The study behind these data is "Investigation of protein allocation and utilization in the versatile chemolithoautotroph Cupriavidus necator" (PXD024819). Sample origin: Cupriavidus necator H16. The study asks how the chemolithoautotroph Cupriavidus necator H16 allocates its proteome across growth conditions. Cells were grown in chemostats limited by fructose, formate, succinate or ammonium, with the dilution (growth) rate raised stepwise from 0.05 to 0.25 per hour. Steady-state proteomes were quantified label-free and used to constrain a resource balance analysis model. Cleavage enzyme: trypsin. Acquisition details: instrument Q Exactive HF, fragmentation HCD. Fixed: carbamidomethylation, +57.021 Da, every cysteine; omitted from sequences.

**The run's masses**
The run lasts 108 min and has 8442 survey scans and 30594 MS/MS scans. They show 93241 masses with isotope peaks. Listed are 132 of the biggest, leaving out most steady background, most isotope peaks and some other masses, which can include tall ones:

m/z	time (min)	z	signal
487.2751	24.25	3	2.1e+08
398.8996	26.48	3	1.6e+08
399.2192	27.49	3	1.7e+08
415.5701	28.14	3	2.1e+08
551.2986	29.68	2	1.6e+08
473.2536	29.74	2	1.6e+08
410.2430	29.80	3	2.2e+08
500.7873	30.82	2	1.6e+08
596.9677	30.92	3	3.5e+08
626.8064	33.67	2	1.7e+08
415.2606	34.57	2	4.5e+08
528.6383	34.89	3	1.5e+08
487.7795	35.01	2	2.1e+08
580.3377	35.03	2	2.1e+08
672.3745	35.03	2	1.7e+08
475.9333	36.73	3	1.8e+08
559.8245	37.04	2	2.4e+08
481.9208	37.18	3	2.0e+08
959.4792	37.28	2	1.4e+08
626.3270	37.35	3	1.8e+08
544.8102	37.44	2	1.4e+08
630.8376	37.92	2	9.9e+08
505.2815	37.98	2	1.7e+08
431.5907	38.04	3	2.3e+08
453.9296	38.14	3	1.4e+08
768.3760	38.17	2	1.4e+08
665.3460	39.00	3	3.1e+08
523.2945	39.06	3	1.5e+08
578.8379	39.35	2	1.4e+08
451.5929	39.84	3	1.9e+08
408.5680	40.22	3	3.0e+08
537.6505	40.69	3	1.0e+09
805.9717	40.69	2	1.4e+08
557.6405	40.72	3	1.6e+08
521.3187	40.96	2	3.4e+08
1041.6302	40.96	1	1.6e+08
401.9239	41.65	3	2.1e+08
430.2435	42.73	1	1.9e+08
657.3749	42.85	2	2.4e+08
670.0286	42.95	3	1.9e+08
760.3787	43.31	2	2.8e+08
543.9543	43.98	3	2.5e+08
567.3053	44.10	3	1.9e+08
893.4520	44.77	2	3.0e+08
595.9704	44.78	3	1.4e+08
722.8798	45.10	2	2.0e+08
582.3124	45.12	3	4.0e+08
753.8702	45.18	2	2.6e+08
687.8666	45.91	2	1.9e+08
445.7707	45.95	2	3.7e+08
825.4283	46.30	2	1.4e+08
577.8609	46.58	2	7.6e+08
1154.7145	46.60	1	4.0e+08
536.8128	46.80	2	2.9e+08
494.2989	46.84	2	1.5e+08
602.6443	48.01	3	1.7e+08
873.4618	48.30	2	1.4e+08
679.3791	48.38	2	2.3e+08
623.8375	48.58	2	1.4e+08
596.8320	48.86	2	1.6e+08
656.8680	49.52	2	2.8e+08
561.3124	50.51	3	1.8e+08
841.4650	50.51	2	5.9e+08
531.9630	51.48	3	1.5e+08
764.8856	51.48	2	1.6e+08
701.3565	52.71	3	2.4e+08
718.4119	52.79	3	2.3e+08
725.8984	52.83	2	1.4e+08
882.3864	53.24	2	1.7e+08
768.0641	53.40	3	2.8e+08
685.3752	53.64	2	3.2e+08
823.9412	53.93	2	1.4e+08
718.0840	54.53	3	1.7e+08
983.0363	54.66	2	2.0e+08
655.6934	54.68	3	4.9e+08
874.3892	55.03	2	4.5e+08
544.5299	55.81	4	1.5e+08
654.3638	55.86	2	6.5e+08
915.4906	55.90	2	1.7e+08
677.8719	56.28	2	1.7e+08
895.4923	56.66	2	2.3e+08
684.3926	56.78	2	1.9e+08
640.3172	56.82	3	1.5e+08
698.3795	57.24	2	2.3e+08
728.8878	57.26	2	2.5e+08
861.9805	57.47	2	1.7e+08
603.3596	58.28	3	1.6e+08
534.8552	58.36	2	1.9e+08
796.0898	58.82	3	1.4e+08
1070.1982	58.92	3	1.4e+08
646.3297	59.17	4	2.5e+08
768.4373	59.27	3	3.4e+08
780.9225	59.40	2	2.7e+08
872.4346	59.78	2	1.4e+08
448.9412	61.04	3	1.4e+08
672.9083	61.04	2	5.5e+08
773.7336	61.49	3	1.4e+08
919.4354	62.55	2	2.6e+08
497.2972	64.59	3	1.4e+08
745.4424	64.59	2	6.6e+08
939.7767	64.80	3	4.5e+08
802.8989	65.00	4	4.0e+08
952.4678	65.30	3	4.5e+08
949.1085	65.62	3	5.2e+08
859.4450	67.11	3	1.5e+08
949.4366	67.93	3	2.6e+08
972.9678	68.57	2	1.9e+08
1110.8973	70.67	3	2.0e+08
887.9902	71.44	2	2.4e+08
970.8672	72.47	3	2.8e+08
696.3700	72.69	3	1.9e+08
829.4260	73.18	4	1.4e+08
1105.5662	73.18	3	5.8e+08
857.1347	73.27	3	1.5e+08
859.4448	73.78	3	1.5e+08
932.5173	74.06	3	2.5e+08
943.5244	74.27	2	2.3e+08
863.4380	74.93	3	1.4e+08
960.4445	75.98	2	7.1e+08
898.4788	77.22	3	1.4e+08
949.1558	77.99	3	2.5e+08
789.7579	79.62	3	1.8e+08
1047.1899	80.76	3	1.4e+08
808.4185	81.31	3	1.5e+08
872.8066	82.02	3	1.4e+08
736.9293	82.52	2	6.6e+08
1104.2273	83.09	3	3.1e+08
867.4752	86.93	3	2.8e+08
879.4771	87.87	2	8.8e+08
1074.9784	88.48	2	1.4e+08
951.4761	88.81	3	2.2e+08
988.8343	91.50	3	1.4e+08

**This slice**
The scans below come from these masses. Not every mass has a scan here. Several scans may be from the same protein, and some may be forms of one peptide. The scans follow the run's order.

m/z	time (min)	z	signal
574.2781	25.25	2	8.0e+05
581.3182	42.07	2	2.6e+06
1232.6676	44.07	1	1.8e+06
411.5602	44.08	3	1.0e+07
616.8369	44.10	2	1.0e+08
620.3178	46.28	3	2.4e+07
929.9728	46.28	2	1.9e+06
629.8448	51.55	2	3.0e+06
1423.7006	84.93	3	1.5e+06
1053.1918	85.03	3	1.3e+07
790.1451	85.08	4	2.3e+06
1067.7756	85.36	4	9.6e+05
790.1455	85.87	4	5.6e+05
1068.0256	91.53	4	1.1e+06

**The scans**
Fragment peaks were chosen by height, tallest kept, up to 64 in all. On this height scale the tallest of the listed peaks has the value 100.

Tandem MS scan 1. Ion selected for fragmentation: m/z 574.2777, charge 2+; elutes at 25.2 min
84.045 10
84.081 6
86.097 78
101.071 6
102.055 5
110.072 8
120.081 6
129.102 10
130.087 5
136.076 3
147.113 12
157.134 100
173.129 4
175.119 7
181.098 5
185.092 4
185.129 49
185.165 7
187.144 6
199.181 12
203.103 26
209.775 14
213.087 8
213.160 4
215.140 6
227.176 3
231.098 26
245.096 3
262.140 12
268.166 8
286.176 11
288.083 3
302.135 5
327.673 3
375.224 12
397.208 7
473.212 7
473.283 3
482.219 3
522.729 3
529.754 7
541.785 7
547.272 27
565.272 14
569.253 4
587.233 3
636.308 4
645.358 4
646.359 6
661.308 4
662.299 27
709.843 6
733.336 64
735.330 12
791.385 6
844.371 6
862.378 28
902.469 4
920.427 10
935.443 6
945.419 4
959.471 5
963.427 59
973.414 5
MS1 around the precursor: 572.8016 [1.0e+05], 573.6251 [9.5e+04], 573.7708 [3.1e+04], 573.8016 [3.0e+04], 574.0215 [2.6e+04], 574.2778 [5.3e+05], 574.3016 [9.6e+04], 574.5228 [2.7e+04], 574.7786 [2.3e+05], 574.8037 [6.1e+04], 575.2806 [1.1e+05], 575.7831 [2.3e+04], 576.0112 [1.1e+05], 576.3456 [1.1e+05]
Fragment ions: 147.11 y1; 262.14 y2; 375.22 y3; 547.27 y5; 662.30 y6; 733.34 y7; 862.38 y8; 963.43 y9; 482.22 y9(2+); 185.13 b2; 286.18 b3; 129.10 y1-H2O; 130.09 y1-NH3; 844.37 y8-H2O; 945.42 y9-H2O; 473.21 y9-H2O(2+); 529.75 y10-H2O(2+); 268.17 b3-H2O; 397.21 b4-H2O; 157.13 a2; 565.27 precursor-H2O(2+); 187.14 int LT-CO; 203.10 int TE-CO; 213.09 int TE-H2O; 215.14 int LT; 231.10 int TE; 288.08 int DGD; 302.14 int TEA; 84.05 immonium E-H2O; 84.08 immonium K-NH3; 86.10 immonium L/I; 102.06 immonium E
Best candidate: ALTEADGDLDK
P(correct): 0.99
From: Elongation factor Ts (tsf, Q0KA17)

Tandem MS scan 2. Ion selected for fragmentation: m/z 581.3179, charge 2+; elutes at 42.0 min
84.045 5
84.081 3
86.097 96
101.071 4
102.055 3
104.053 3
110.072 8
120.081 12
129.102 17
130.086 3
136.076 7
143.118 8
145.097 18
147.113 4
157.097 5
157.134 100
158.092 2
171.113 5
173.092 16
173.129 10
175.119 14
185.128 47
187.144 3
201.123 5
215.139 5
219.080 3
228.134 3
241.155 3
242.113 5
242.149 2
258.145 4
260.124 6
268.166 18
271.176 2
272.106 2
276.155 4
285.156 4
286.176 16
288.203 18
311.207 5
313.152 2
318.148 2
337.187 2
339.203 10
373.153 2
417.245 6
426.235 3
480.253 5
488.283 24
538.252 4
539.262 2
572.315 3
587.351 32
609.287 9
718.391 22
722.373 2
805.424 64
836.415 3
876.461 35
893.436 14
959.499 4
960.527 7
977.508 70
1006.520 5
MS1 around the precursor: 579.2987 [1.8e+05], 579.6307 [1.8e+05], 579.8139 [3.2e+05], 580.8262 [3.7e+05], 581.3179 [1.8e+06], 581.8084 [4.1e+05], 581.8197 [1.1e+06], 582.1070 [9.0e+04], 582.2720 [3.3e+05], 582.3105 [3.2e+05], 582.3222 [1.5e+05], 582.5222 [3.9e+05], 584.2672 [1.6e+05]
Fragment ions: 175.12 y1; 288.20 y2; 417.25 y3; 488.28 y4; 587.35 y5; 718.39 y6; 805.42 y7; 876.46 y8; 977.51 y9; 185.13 b2; 286.18 b3; 158.09 y1-NH3; 271.18 y2-NH3; 959.50 y9-H2O; 480.25 y9-H2O(2+); 268.17 b3-H2O; 339.20 b4-H2O; 426.24 b5-H2O; 157.13 a2; 572.32 precursor-H2O(2+); 143.12 int VA-CO; 145.10 int TA-CO; 171.11 int VA; 173.09 int TA; 187.14 int IT-CO; 215.14 int IT; 219.08 int SM; 242.11 int TAS-H2O; 260.12 int TAS; 318.15 int SMV; 84.05 immonium E-H2O; 86.10 immonium L/I; 102.06 immonium E; 104.05 immonium M
Best candidate: AITASMVAELR
P(correct): 0.99
From: Elongation factor Ts (tsf, Q0KA17)

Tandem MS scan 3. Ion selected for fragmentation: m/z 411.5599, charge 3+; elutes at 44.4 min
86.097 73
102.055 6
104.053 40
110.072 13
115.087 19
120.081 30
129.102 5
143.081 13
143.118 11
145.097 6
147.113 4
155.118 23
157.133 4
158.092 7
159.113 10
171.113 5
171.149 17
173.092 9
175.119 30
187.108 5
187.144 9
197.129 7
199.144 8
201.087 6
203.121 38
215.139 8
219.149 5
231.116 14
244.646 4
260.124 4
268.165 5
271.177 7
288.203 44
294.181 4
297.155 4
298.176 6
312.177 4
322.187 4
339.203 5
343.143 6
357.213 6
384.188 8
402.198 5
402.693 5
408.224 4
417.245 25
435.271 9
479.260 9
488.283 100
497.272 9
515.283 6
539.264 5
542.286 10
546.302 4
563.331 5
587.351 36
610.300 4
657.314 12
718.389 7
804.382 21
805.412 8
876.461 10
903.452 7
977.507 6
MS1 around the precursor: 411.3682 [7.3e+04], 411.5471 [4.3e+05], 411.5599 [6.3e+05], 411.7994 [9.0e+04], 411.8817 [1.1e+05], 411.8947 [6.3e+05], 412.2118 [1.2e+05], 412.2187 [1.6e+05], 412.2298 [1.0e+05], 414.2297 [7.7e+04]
Compared with scan 2, the neutral mass is about 71.04 Da heavier. The peaks in common include scan 2's y1, y2, y3, y4, y5, y6, y8 and y9. Moved by the same mass: that scan's b3 to 357.21 (b4 here).
Fragment ions: 175.12 y1; 288.20 y2; 417.25 y3; 488.28 y4; 244.65 y4(2+); 587.35 y5; 294.18 y5(2+); 718.39 y6; 876.46 y8; 977.51 y9; 143.08 b2; 357.21 b4; 515.28 b6; 158.09 y1-NH3; 271.18 y2-NH3; 339.20 b4-H2O; 497.27 b6-H2O; 115.09 a2; 143.12 int VA-CO; 145.10 int TA-CO; 171.11 int VA; 173.09 int TA; 187.14 int IT-CO; 197.13 int IT-H2O; 201.09 int AE; 215.14 int IT; 260.12 int TAS; 86.10 immonium L/I; 102.06 immonium E; 104.05 immonium M
Best candidate: AAITASMVAELR
P(correct): 0.99
From: Elongation factor Ts (tsf, Q0KA17)
Looks chimeric with: VMVVFDMVHR (3+), giving 231.12 b2; 312.18 y2; 542.29 y4; 657.31 y5; 804.38 y6; 903.45 y7

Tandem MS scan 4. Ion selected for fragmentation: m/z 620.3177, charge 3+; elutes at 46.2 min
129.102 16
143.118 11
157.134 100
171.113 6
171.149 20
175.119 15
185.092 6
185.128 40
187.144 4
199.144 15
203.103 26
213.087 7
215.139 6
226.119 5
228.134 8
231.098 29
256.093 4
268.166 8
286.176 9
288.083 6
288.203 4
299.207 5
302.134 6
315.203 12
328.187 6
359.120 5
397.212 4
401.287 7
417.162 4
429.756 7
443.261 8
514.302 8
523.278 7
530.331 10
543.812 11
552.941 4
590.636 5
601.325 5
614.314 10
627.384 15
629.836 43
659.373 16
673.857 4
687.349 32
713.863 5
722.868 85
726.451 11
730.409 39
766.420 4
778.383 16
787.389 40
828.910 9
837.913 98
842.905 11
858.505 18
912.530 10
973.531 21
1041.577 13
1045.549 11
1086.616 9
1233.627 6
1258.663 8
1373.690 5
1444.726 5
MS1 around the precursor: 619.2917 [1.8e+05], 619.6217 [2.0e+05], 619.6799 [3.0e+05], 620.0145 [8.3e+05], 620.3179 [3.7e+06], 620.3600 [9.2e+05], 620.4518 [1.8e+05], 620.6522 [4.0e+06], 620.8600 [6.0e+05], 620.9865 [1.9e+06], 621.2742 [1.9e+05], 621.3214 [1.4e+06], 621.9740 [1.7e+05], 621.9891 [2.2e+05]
Against scan 1, this peptide measures about 711.39 Da heavier. The peaks in common include scan 1's b2 and b3. Moved by the same mass: that scan's y1 to 858.51 (y7 here), y2 to 973.53 (y8 here), y3 to 1086.62 (y9 here), y5 to 1258.66 (y11 here), y6 to 1373.69 (y12 here).
Fragment ions: 175.12 y1; 288.20 y2; 401.29 y3; 530.33 y4; 659.37 y5; 730.41 y6; 858.51 y7; 429.76 y7(2+); 973.53 y8; 1086.62 y9; 543.81 y9(2+); 601.33 y10(2+); 1258.66 y11; 629.84 y11(2+); 1373.69 y12; 687.35 y12(2+); 1444.73 y13; 722.87 y13(2+); 787.39 y14(2+); 837.91 y15(2+); 185.13 b2; 286.18 b3; 713.86 y13-H2O(2+); 778.38 y14-H2O(2+); 828.91 y15-H2O(2+); 268.17 b3-H2O; 397.21 b4-H2O; 157.13 a2; 614.31 precursor-H2O(3+); 187.14 int LT-CO; 203.10 int TE-CO; 213.09 int TE-H2O; 215.14 int LT; 231.10 int TE; 288.08 int DGD; 302.13 int TEA; 359.12 int ADGD; 417.16 int TEAD
Best candidate: ALTEADGDLDKAEELLR
P(correct): 0.99
From: Elongation factor Ts (tsf, Q0KA17)

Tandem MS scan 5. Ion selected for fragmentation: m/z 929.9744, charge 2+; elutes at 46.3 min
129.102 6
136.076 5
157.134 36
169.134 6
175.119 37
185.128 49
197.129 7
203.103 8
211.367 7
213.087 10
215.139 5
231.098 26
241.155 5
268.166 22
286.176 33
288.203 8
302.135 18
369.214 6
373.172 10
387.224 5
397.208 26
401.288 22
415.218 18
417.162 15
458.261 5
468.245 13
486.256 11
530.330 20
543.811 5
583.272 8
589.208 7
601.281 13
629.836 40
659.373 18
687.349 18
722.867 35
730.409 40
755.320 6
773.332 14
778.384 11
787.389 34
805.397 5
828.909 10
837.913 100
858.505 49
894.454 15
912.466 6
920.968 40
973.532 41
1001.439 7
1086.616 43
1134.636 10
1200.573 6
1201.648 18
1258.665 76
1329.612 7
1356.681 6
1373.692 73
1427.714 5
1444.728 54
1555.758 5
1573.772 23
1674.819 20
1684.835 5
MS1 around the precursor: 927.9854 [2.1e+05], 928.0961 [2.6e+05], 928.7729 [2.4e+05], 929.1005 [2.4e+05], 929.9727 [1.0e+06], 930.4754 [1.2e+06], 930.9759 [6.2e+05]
The same neutral mass as scan 4, in a different charge state and at about the same time. Recurring here: scan 4's y11, y11(2+), y12, y12(2+), y13, y13(2+), y14(2+) and y15(2+).
Fragment ions: 175.12 y1; 288.20 y2; 401.29 y3; 530.33 y4; 659.37 y5; 730.41 y6; 858.51 y7; 973.53 y8; 1086.62 y9; 543.81 y9(2+); 1201.65 y10; 1258.67 y11; 629.84 y11(2+); 1373.69 y12; 687.35 y12(2+); 1444.73 y13; 722.87 y13(2+); 1573.77 y14; 787.39 y14(2+); 1674.82 y15; 837.91 y15(2+); 894.45 y16(2+); 185.13 b2; 286.18 b3; 415.22 b4; 486.26 b5; 601.28 b6; 773.33 b8; 1001.44 b10; 1200.57 b12; 1329.61 b13; 1684.84 b16; 1427.71 y13-NH3; 1555.76 y14-H2O; 778.38 y14-H2O(2+); 828.91 y15-H2O(2+); 268.17 b3-H2O; 397.21 b4-H2O; 468.25 b5-H2O; 583.27 b6-H2O; 755.32 b8-H2O; 157.13 a2; 387.22 a4; 458.26 a5; 920.97 precursor-H2O(2+); 197.13 int LT-H2O; 203.10 int TE-CO; 213.09 int TE-H2O; 215.14 int LT; 231.10 int TE; 302.14 int TEA; 417.16 int TEAD
Best candidate: ALTEADGDLDKAEELLR
P(correct): 0.99
From: Elongation factor Ts (tsf, Q0KA17)

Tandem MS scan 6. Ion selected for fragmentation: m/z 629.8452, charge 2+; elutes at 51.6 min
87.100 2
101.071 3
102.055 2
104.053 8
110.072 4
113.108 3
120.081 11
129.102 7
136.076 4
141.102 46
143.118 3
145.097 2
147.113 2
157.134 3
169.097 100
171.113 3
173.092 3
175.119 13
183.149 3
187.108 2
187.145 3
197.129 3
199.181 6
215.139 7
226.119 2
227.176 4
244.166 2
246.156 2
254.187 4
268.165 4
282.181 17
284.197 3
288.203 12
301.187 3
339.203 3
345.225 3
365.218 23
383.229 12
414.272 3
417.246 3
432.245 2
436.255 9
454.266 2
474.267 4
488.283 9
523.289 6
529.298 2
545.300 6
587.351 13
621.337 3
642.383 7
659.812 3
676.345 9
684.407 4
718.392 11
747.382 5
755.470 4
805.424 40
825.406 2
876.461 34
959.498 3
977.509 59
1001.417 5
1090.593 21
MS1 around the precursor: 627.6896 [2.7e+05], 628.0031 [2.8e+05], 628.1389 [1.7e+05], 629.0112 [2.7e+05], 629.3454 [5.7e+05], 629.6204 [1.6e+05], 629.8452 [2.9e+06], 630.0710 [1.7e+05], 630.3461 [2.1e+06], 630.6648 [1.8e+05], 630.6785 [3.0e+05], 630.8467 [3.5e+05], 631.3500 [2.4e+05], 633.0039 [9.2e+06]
Against scan 3, this peptide measures about 26.02 Da heavier. Recurring here: scan 3's y1, y2, y3, y4, y5, y6, y8 and y9. Moved by the same mass: scan 3's b2 to 169.10, b4 to 383.23.
Fragment ions: 175.12 y1; 288.20 y2; 417.25 y3; 488.28 y4; 587.35 y5; 718.39 y6; 805.42 y7; 876.46 y8; 977.51 y9; 1090.59 y10; 169.10 b2; 282.18 b3; 383.23 b4; 454.27 b5; 959.50 y9-H2O; 365.22 b4-H2O; 436.26 b5-H2O; 523.29 b6-H2O; 141.10 a2; 254.19 a3; 621.34 precursor-NH3(2+); 143.12 int VA-CO; 145.10 int TA-CO; 171.11 int VA; 173.09 int TA; 187.15 int IT-CO; 197.13 int IT-H2O; 215.14 int IT; 102.06 immonium E; 104.05 immonium M
Best candidate: [Delta:H(2)C(2)]-AAITASMVAELR
P(correct): 0.85
From: Elongation factor Ts (tsf, Q0KA17)

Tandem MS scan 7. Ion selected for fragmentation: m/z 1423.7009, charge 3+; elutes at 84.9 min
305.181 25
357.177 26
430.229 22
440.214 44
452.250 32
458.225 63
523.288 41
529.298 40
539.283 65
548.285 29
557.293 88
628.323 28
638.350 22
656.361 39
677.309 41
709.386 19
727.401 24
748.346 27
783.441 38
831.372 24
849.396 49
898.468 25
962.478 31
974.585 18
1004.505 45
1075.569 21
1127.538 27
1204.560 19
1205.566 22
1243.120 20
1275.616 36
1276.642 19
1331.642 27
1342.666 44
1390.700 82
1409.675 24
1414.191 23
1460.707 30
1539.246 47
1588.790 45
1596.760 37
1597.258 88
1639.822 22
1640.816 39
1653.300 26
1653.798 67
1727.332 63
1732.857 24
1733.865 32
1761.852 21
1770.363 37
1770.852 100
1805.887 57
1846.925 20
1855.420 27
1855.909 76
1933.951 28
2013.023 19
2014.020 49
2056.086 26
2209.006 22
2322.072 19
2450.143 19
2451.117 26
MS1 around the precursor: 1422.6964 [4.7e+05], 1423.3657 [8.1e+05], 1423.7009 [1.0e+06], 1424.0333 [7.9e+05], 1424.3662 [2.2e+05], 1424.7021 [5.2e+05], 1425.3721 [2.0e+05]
Fragment ions: 305.18 y3; 452.25 y4; 523.29 y5; 783.44 y7; 898.47 y8; 1127.54 y10; 628.32 y11(2+); 1342.67 y12; 1588.79 y14; 2450.14 y21; 1331.64 y23(2+); 1409.68 y25(2+); 1539.25 y28(2+); 1596.76 y29(2+); 1653.30 y30(2+); 1770.36 y32(2+); 1805.89 y33(2+); 1855.42 y34(2+); 458.23 b5; 557.29 b6; 656.36 b7; 727.40 b8; 1761.85 y32-NH3(2+); 440.21 b5-H2O; 539.28 b6-H2O; 638.35 b7-H2O; 709.39 b8-H2O; 430.23 a5; 529.30 a6; 357.18 int ELN; 1597.26 y29(2+) M+1; 1653.80 y30(2+) M+1; 1770.85 y32(2+) M+1; 1855.91 y34(2+) M+1
Best candidate: VTAEGVVASFIDGTTGVLVELNCETDFVSKNDDFLAFSAK selected as M+3
P(correct): 0.98
From: Elongation factor Ts (tsf, Q0KA17)

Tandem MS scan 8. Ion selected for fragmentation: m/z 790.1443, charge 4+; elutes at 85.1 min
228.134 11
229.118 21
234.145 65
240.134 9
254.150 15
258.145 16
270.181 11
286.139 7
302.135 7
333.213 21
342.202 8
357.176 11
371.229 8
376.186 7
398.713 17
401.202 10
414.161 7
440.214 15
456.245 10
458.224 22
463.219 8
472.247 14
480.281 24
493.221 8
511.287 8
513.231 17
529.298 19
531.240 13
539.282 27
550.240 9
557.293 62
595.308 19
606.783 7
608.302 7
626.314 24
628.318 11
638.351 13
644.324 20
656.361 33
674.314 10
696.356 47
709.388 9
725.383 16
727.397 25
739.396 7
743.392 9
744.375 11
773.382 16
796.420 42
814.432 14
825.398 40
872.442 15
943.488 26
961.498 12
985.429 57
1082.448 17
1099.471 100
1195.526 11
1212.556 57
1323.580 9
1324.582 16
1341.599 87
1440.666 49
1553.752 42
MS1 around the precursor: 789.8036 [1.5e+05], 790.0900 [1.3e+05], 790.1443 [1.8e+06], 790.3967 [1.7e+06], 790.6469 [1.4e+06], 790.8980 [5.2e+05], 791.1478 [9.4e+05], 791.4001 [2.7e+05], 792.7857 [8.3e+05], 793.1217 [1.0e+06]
Fragment ions: 234.15 y2; 333.21 y3; 480.28 y4; 595.31 y5; 696.36 y6; 825.40 y7; 985.43 y8; 493.22 y8(2+); 1099.47 y9; 550.24 y9(2+); 1212.56 y10; 606.78 y10(2+); 1341.60 y11; 1440.67 y12; 1553.75 y13; 401.20 b4; 458.22 b5; 557.29 b6; 656.36 b7; 727.40 b8; 814.43 b9; 961.50 b10; 1082.45 y9-NH3; 1195.53 y10-NH3; 1323.58 y11-H2O; 1324.58 y11-NH3; 254.15 b3-H2O; 440.21 b5-H2O; 539.28 b6-H2O; 638.35 b7-H2O; 709.39 b8-H2O; 796.42 b9-H2O; 943.49 b10-H2O; 529.30 a6; 228.13 int LN; 229.12 int ID; 240.13 int VAS-H2O; 258.15 int VAS; 270.18 int VVA; 286.14 int EGV; 302.14 int TAE; 342.20 int LVE; 357.18 int ELN; 371.23 int TGVL; 376.19 int FID; 456.25 int VELN; 463.22 int SFID
Best candidate: VTAEGVVASFIDGTTGVLVELNCETDFVSK
P(correct): 0.99
From: Elongation factor Ts (tsf, Q0KA17)

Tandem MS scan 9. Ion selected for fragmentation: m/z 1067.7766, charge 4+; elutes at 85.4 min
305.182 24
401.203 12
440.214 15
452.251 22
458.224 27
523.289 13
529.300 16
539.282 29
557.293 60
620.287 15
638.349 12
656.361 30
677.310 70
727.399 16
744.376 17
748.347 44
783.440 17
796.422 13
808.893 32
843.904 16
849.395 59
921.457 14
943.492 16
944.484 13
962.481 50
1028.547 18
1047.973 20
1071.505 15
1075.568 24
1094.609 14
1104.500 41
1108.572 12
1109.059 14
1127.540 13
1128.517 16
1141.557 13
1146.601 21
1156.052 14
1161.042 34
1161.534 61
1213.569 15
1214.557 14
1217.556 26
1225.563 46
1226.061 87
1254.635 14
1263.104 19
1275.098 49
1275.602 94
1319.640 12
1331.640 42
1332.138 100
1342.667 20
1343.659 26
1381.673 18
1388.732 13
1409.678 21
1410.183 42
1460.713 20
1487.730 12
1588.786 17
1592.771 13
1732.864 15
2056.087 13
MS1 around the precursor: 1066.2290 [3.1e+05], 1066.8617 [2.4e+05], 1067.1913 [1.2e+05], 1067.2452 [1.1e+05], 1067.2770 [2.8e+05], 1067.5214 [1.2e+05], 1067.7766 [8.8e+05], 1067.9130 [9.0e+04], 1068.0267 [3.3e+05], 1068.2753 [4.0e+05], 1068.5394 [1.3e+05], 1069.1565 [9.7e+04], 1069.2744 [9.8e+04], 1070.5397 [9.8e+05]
Fragment ions: 305.18 y3; 452.25 y4; 523.29 y5; 783.44 y7; 1127.54 y10; 1342.67 y12; 1104.50 y19(2+); 1161.04 y20(2+); 1225.56 y21(2+); 1275.10 y22(2+); 1331.64 y23(2+); 1409.68 y25(2+); 401.20 b4; 458.22 b5; 557.29 b6; 656.36 b7; 727.40 b8; 843.90 y15-NH3(2+); 440.21 b5-H2O; 539.28 b6-H2O; 638.35 b7-H2O; 796.42 b9-H2O; 943.49 b10-H2O; 1487.73 b16-H2O; 529.30 a6; 1161.53 y20(2+) M+1; 1226.06 y21(2+) M+1; 1275.60 y22(2+) M+1; 1332.14 y23(2+) M+1; 1343.66 y12 M+1; 1410.18 y25(2+) M+1
Best candidate: VTAEGVVASFIDGTTGVLVELNCETDFVSKNDDFLAFSAK selected as M+2
P(correct): 0.90
From: Elongation factor Ts (tsf, Q0KA17)

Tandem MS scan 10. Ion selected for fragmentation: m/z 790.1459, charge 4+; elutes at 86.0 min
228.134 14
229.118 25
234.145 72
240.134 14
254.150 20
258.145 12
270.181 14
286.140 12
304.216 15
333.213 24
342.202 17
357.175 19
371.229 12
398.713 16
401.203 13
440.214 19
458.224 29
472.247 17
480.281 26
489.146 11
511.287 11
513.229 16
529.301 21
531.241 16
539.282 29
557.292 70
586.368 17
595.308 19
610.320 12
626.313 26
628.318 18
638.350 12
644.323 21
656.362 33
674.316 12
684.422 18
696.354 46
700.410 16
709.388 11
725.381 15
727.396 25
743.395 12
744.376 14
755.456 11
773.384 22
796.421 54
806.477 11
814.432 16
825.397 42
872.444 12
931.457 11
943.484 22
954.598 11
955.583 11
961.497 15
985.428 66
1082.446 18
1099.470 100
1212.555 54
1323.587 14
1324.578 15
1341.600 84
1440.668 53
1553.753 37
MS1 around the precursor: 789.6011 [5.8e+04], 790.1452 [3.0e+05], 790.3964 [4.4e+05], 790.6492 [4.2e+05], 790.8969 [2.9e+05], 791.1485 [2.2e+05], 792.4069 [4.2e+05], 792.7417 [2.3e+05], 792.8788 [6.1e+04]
The same precursor as scan 8. The peaks in common include that scan's y6, y7, y8, y9, y10, y11, y12 and y13.
Fragment ions: 234.15 y2; 333.21 y3; 480.28 y4; 595.31 y5; 696.35 y6; 825.40 y7; 985.43 y8; 1099.47 y9; 1212.56 y10; 1341.60 y11; 1440.67 y12; 1553.75 y13; 401.20 b4; 458.22 b5; 557.29 b6; 656.36 b7; 727.40 b8; 814.43 b9; 961.50 b10; 1082.45 y9-NH3; 1323.59 y11-H2O; 1324.58 y11-NH3; 254.15 b3-H2O; 440.21 b5-H2O; 539.28 b6-H2O; 638.35 b7-H2O; 709.39 b8-H2O; 796.42 b9-H2O; 943.48 b10-H2O; 529.30 a6; 228.13 int LN; 229.12 int ID; 240.13 int VAS-H2O; 258.15 int VAS; 270.18 int VVA; 286.14 int EGV; 342.20 int LVE; 357.18 int ELN; 371.23 int TGVL
Best candidate: VTAEGVVASFIDGTTGVLVELNCETDFVSK
P(correct): 0.99
From: Elongation factor Ts (tsf, Q0KA17)

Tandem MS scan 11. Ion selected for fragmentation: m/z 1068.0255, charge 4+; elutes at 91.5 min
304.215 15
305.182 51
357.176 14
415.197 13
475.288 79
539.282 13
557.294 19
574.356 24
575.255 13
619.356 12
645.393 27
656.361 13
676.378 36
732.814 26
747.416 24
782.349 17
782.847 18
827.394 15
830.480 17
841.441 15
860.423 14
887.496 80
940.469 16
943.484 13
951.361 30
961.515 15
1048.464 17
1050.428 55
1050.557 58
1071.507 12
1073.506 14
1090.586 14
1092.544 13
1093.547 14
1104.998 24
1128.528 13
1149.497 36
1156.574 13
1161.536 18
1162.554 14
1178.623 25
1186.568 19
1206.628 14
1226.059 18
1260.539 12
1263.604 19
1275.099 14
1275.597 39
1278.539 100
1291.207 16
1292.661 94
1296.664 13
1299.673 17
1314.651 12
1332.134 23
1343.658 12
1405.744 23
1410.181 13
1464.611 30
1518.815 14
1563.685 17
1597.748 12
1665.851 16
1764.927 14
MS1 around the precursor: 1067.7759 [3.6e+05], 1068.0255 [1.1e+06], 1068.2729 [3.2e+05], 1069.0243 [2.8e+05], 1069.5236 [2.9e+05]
Fragment ions: 305.18 y3; 1128.53 y10; 1343.66 y12; 1105.00 y19(2+); 1161.54 y20(2+); 1226.06 y21(2+); 1275.60 y22(2+); 1332.13 y23(2+); 1410.18 y25(2+); 940.47 y25(3+); 557.29 b6; 656.36 b7; 961.52 b10; 619.36 y6-NH3; 539.28 b6-H2O; 943.48 b10-H2O; 357.18 int ELN
Best candidate: VTAEGVVASFIDGTTGVLVELNCETDFVSKN[Deamidated]DDFLAFSAK selected as M+2
P(correct): 0.90
From: Elongation factor Ts (tsf, Q0KA17)

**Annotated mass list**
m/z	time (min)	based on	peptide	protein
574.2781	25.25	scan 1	ALTEADGDLDK	tsf
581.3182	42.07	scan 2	AITASMVAELR	tsf
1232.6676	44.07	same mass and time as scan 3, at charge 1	AAITASMVAELR	tsf
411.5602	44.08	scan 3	AAITASMVAELR	tsf
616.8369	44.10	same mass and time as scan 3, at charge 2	AAITASMVAELR	tsf
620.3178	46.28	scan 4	ALTEADGDLDKAEELLR	tsf
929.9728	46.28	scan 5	ALTEADGDLDKAEELLR	tsf
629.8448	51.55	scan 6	[Delta:H(2)C(2)]-AAITASMVAELR	tsf
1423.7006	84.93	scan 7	VTAEGVVASFIDGTTGVLVELNCETDFVSKNDDFLAFSAK selected as M+3	tsf
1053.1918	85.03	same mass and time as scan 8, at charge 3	VTAEGVVASFIDGTTGVLVELNCETDFVSK	tsf
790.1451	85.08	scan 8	VTAEGVVASFIDGTTGVLVELNCETDFVSK	tsf
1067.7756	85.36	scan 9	VTAEGVVASFIDGTTGVLVELNCETDFVSKNDDFLAFSAK selected as M+2	tsf
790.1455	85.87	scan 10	VTAEGVVASFIDGTTGVLVELNCETDFVSK	tsf
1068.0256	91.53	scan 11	VTAEGVVASFIDGTTGVLVELNCETDFVSKN[Deamidated]DDFLAFSAK selected as M+2	tsf

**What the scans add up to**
- Scans 1, 2, 3, 4, 5, 6, 7, 8, 9, 10 and 11: 6 peptides of Elongation factor Ts (tsf, Q0KA17). These scans cover residues 2-13, 26-42 and 56-95 of its 292 residues.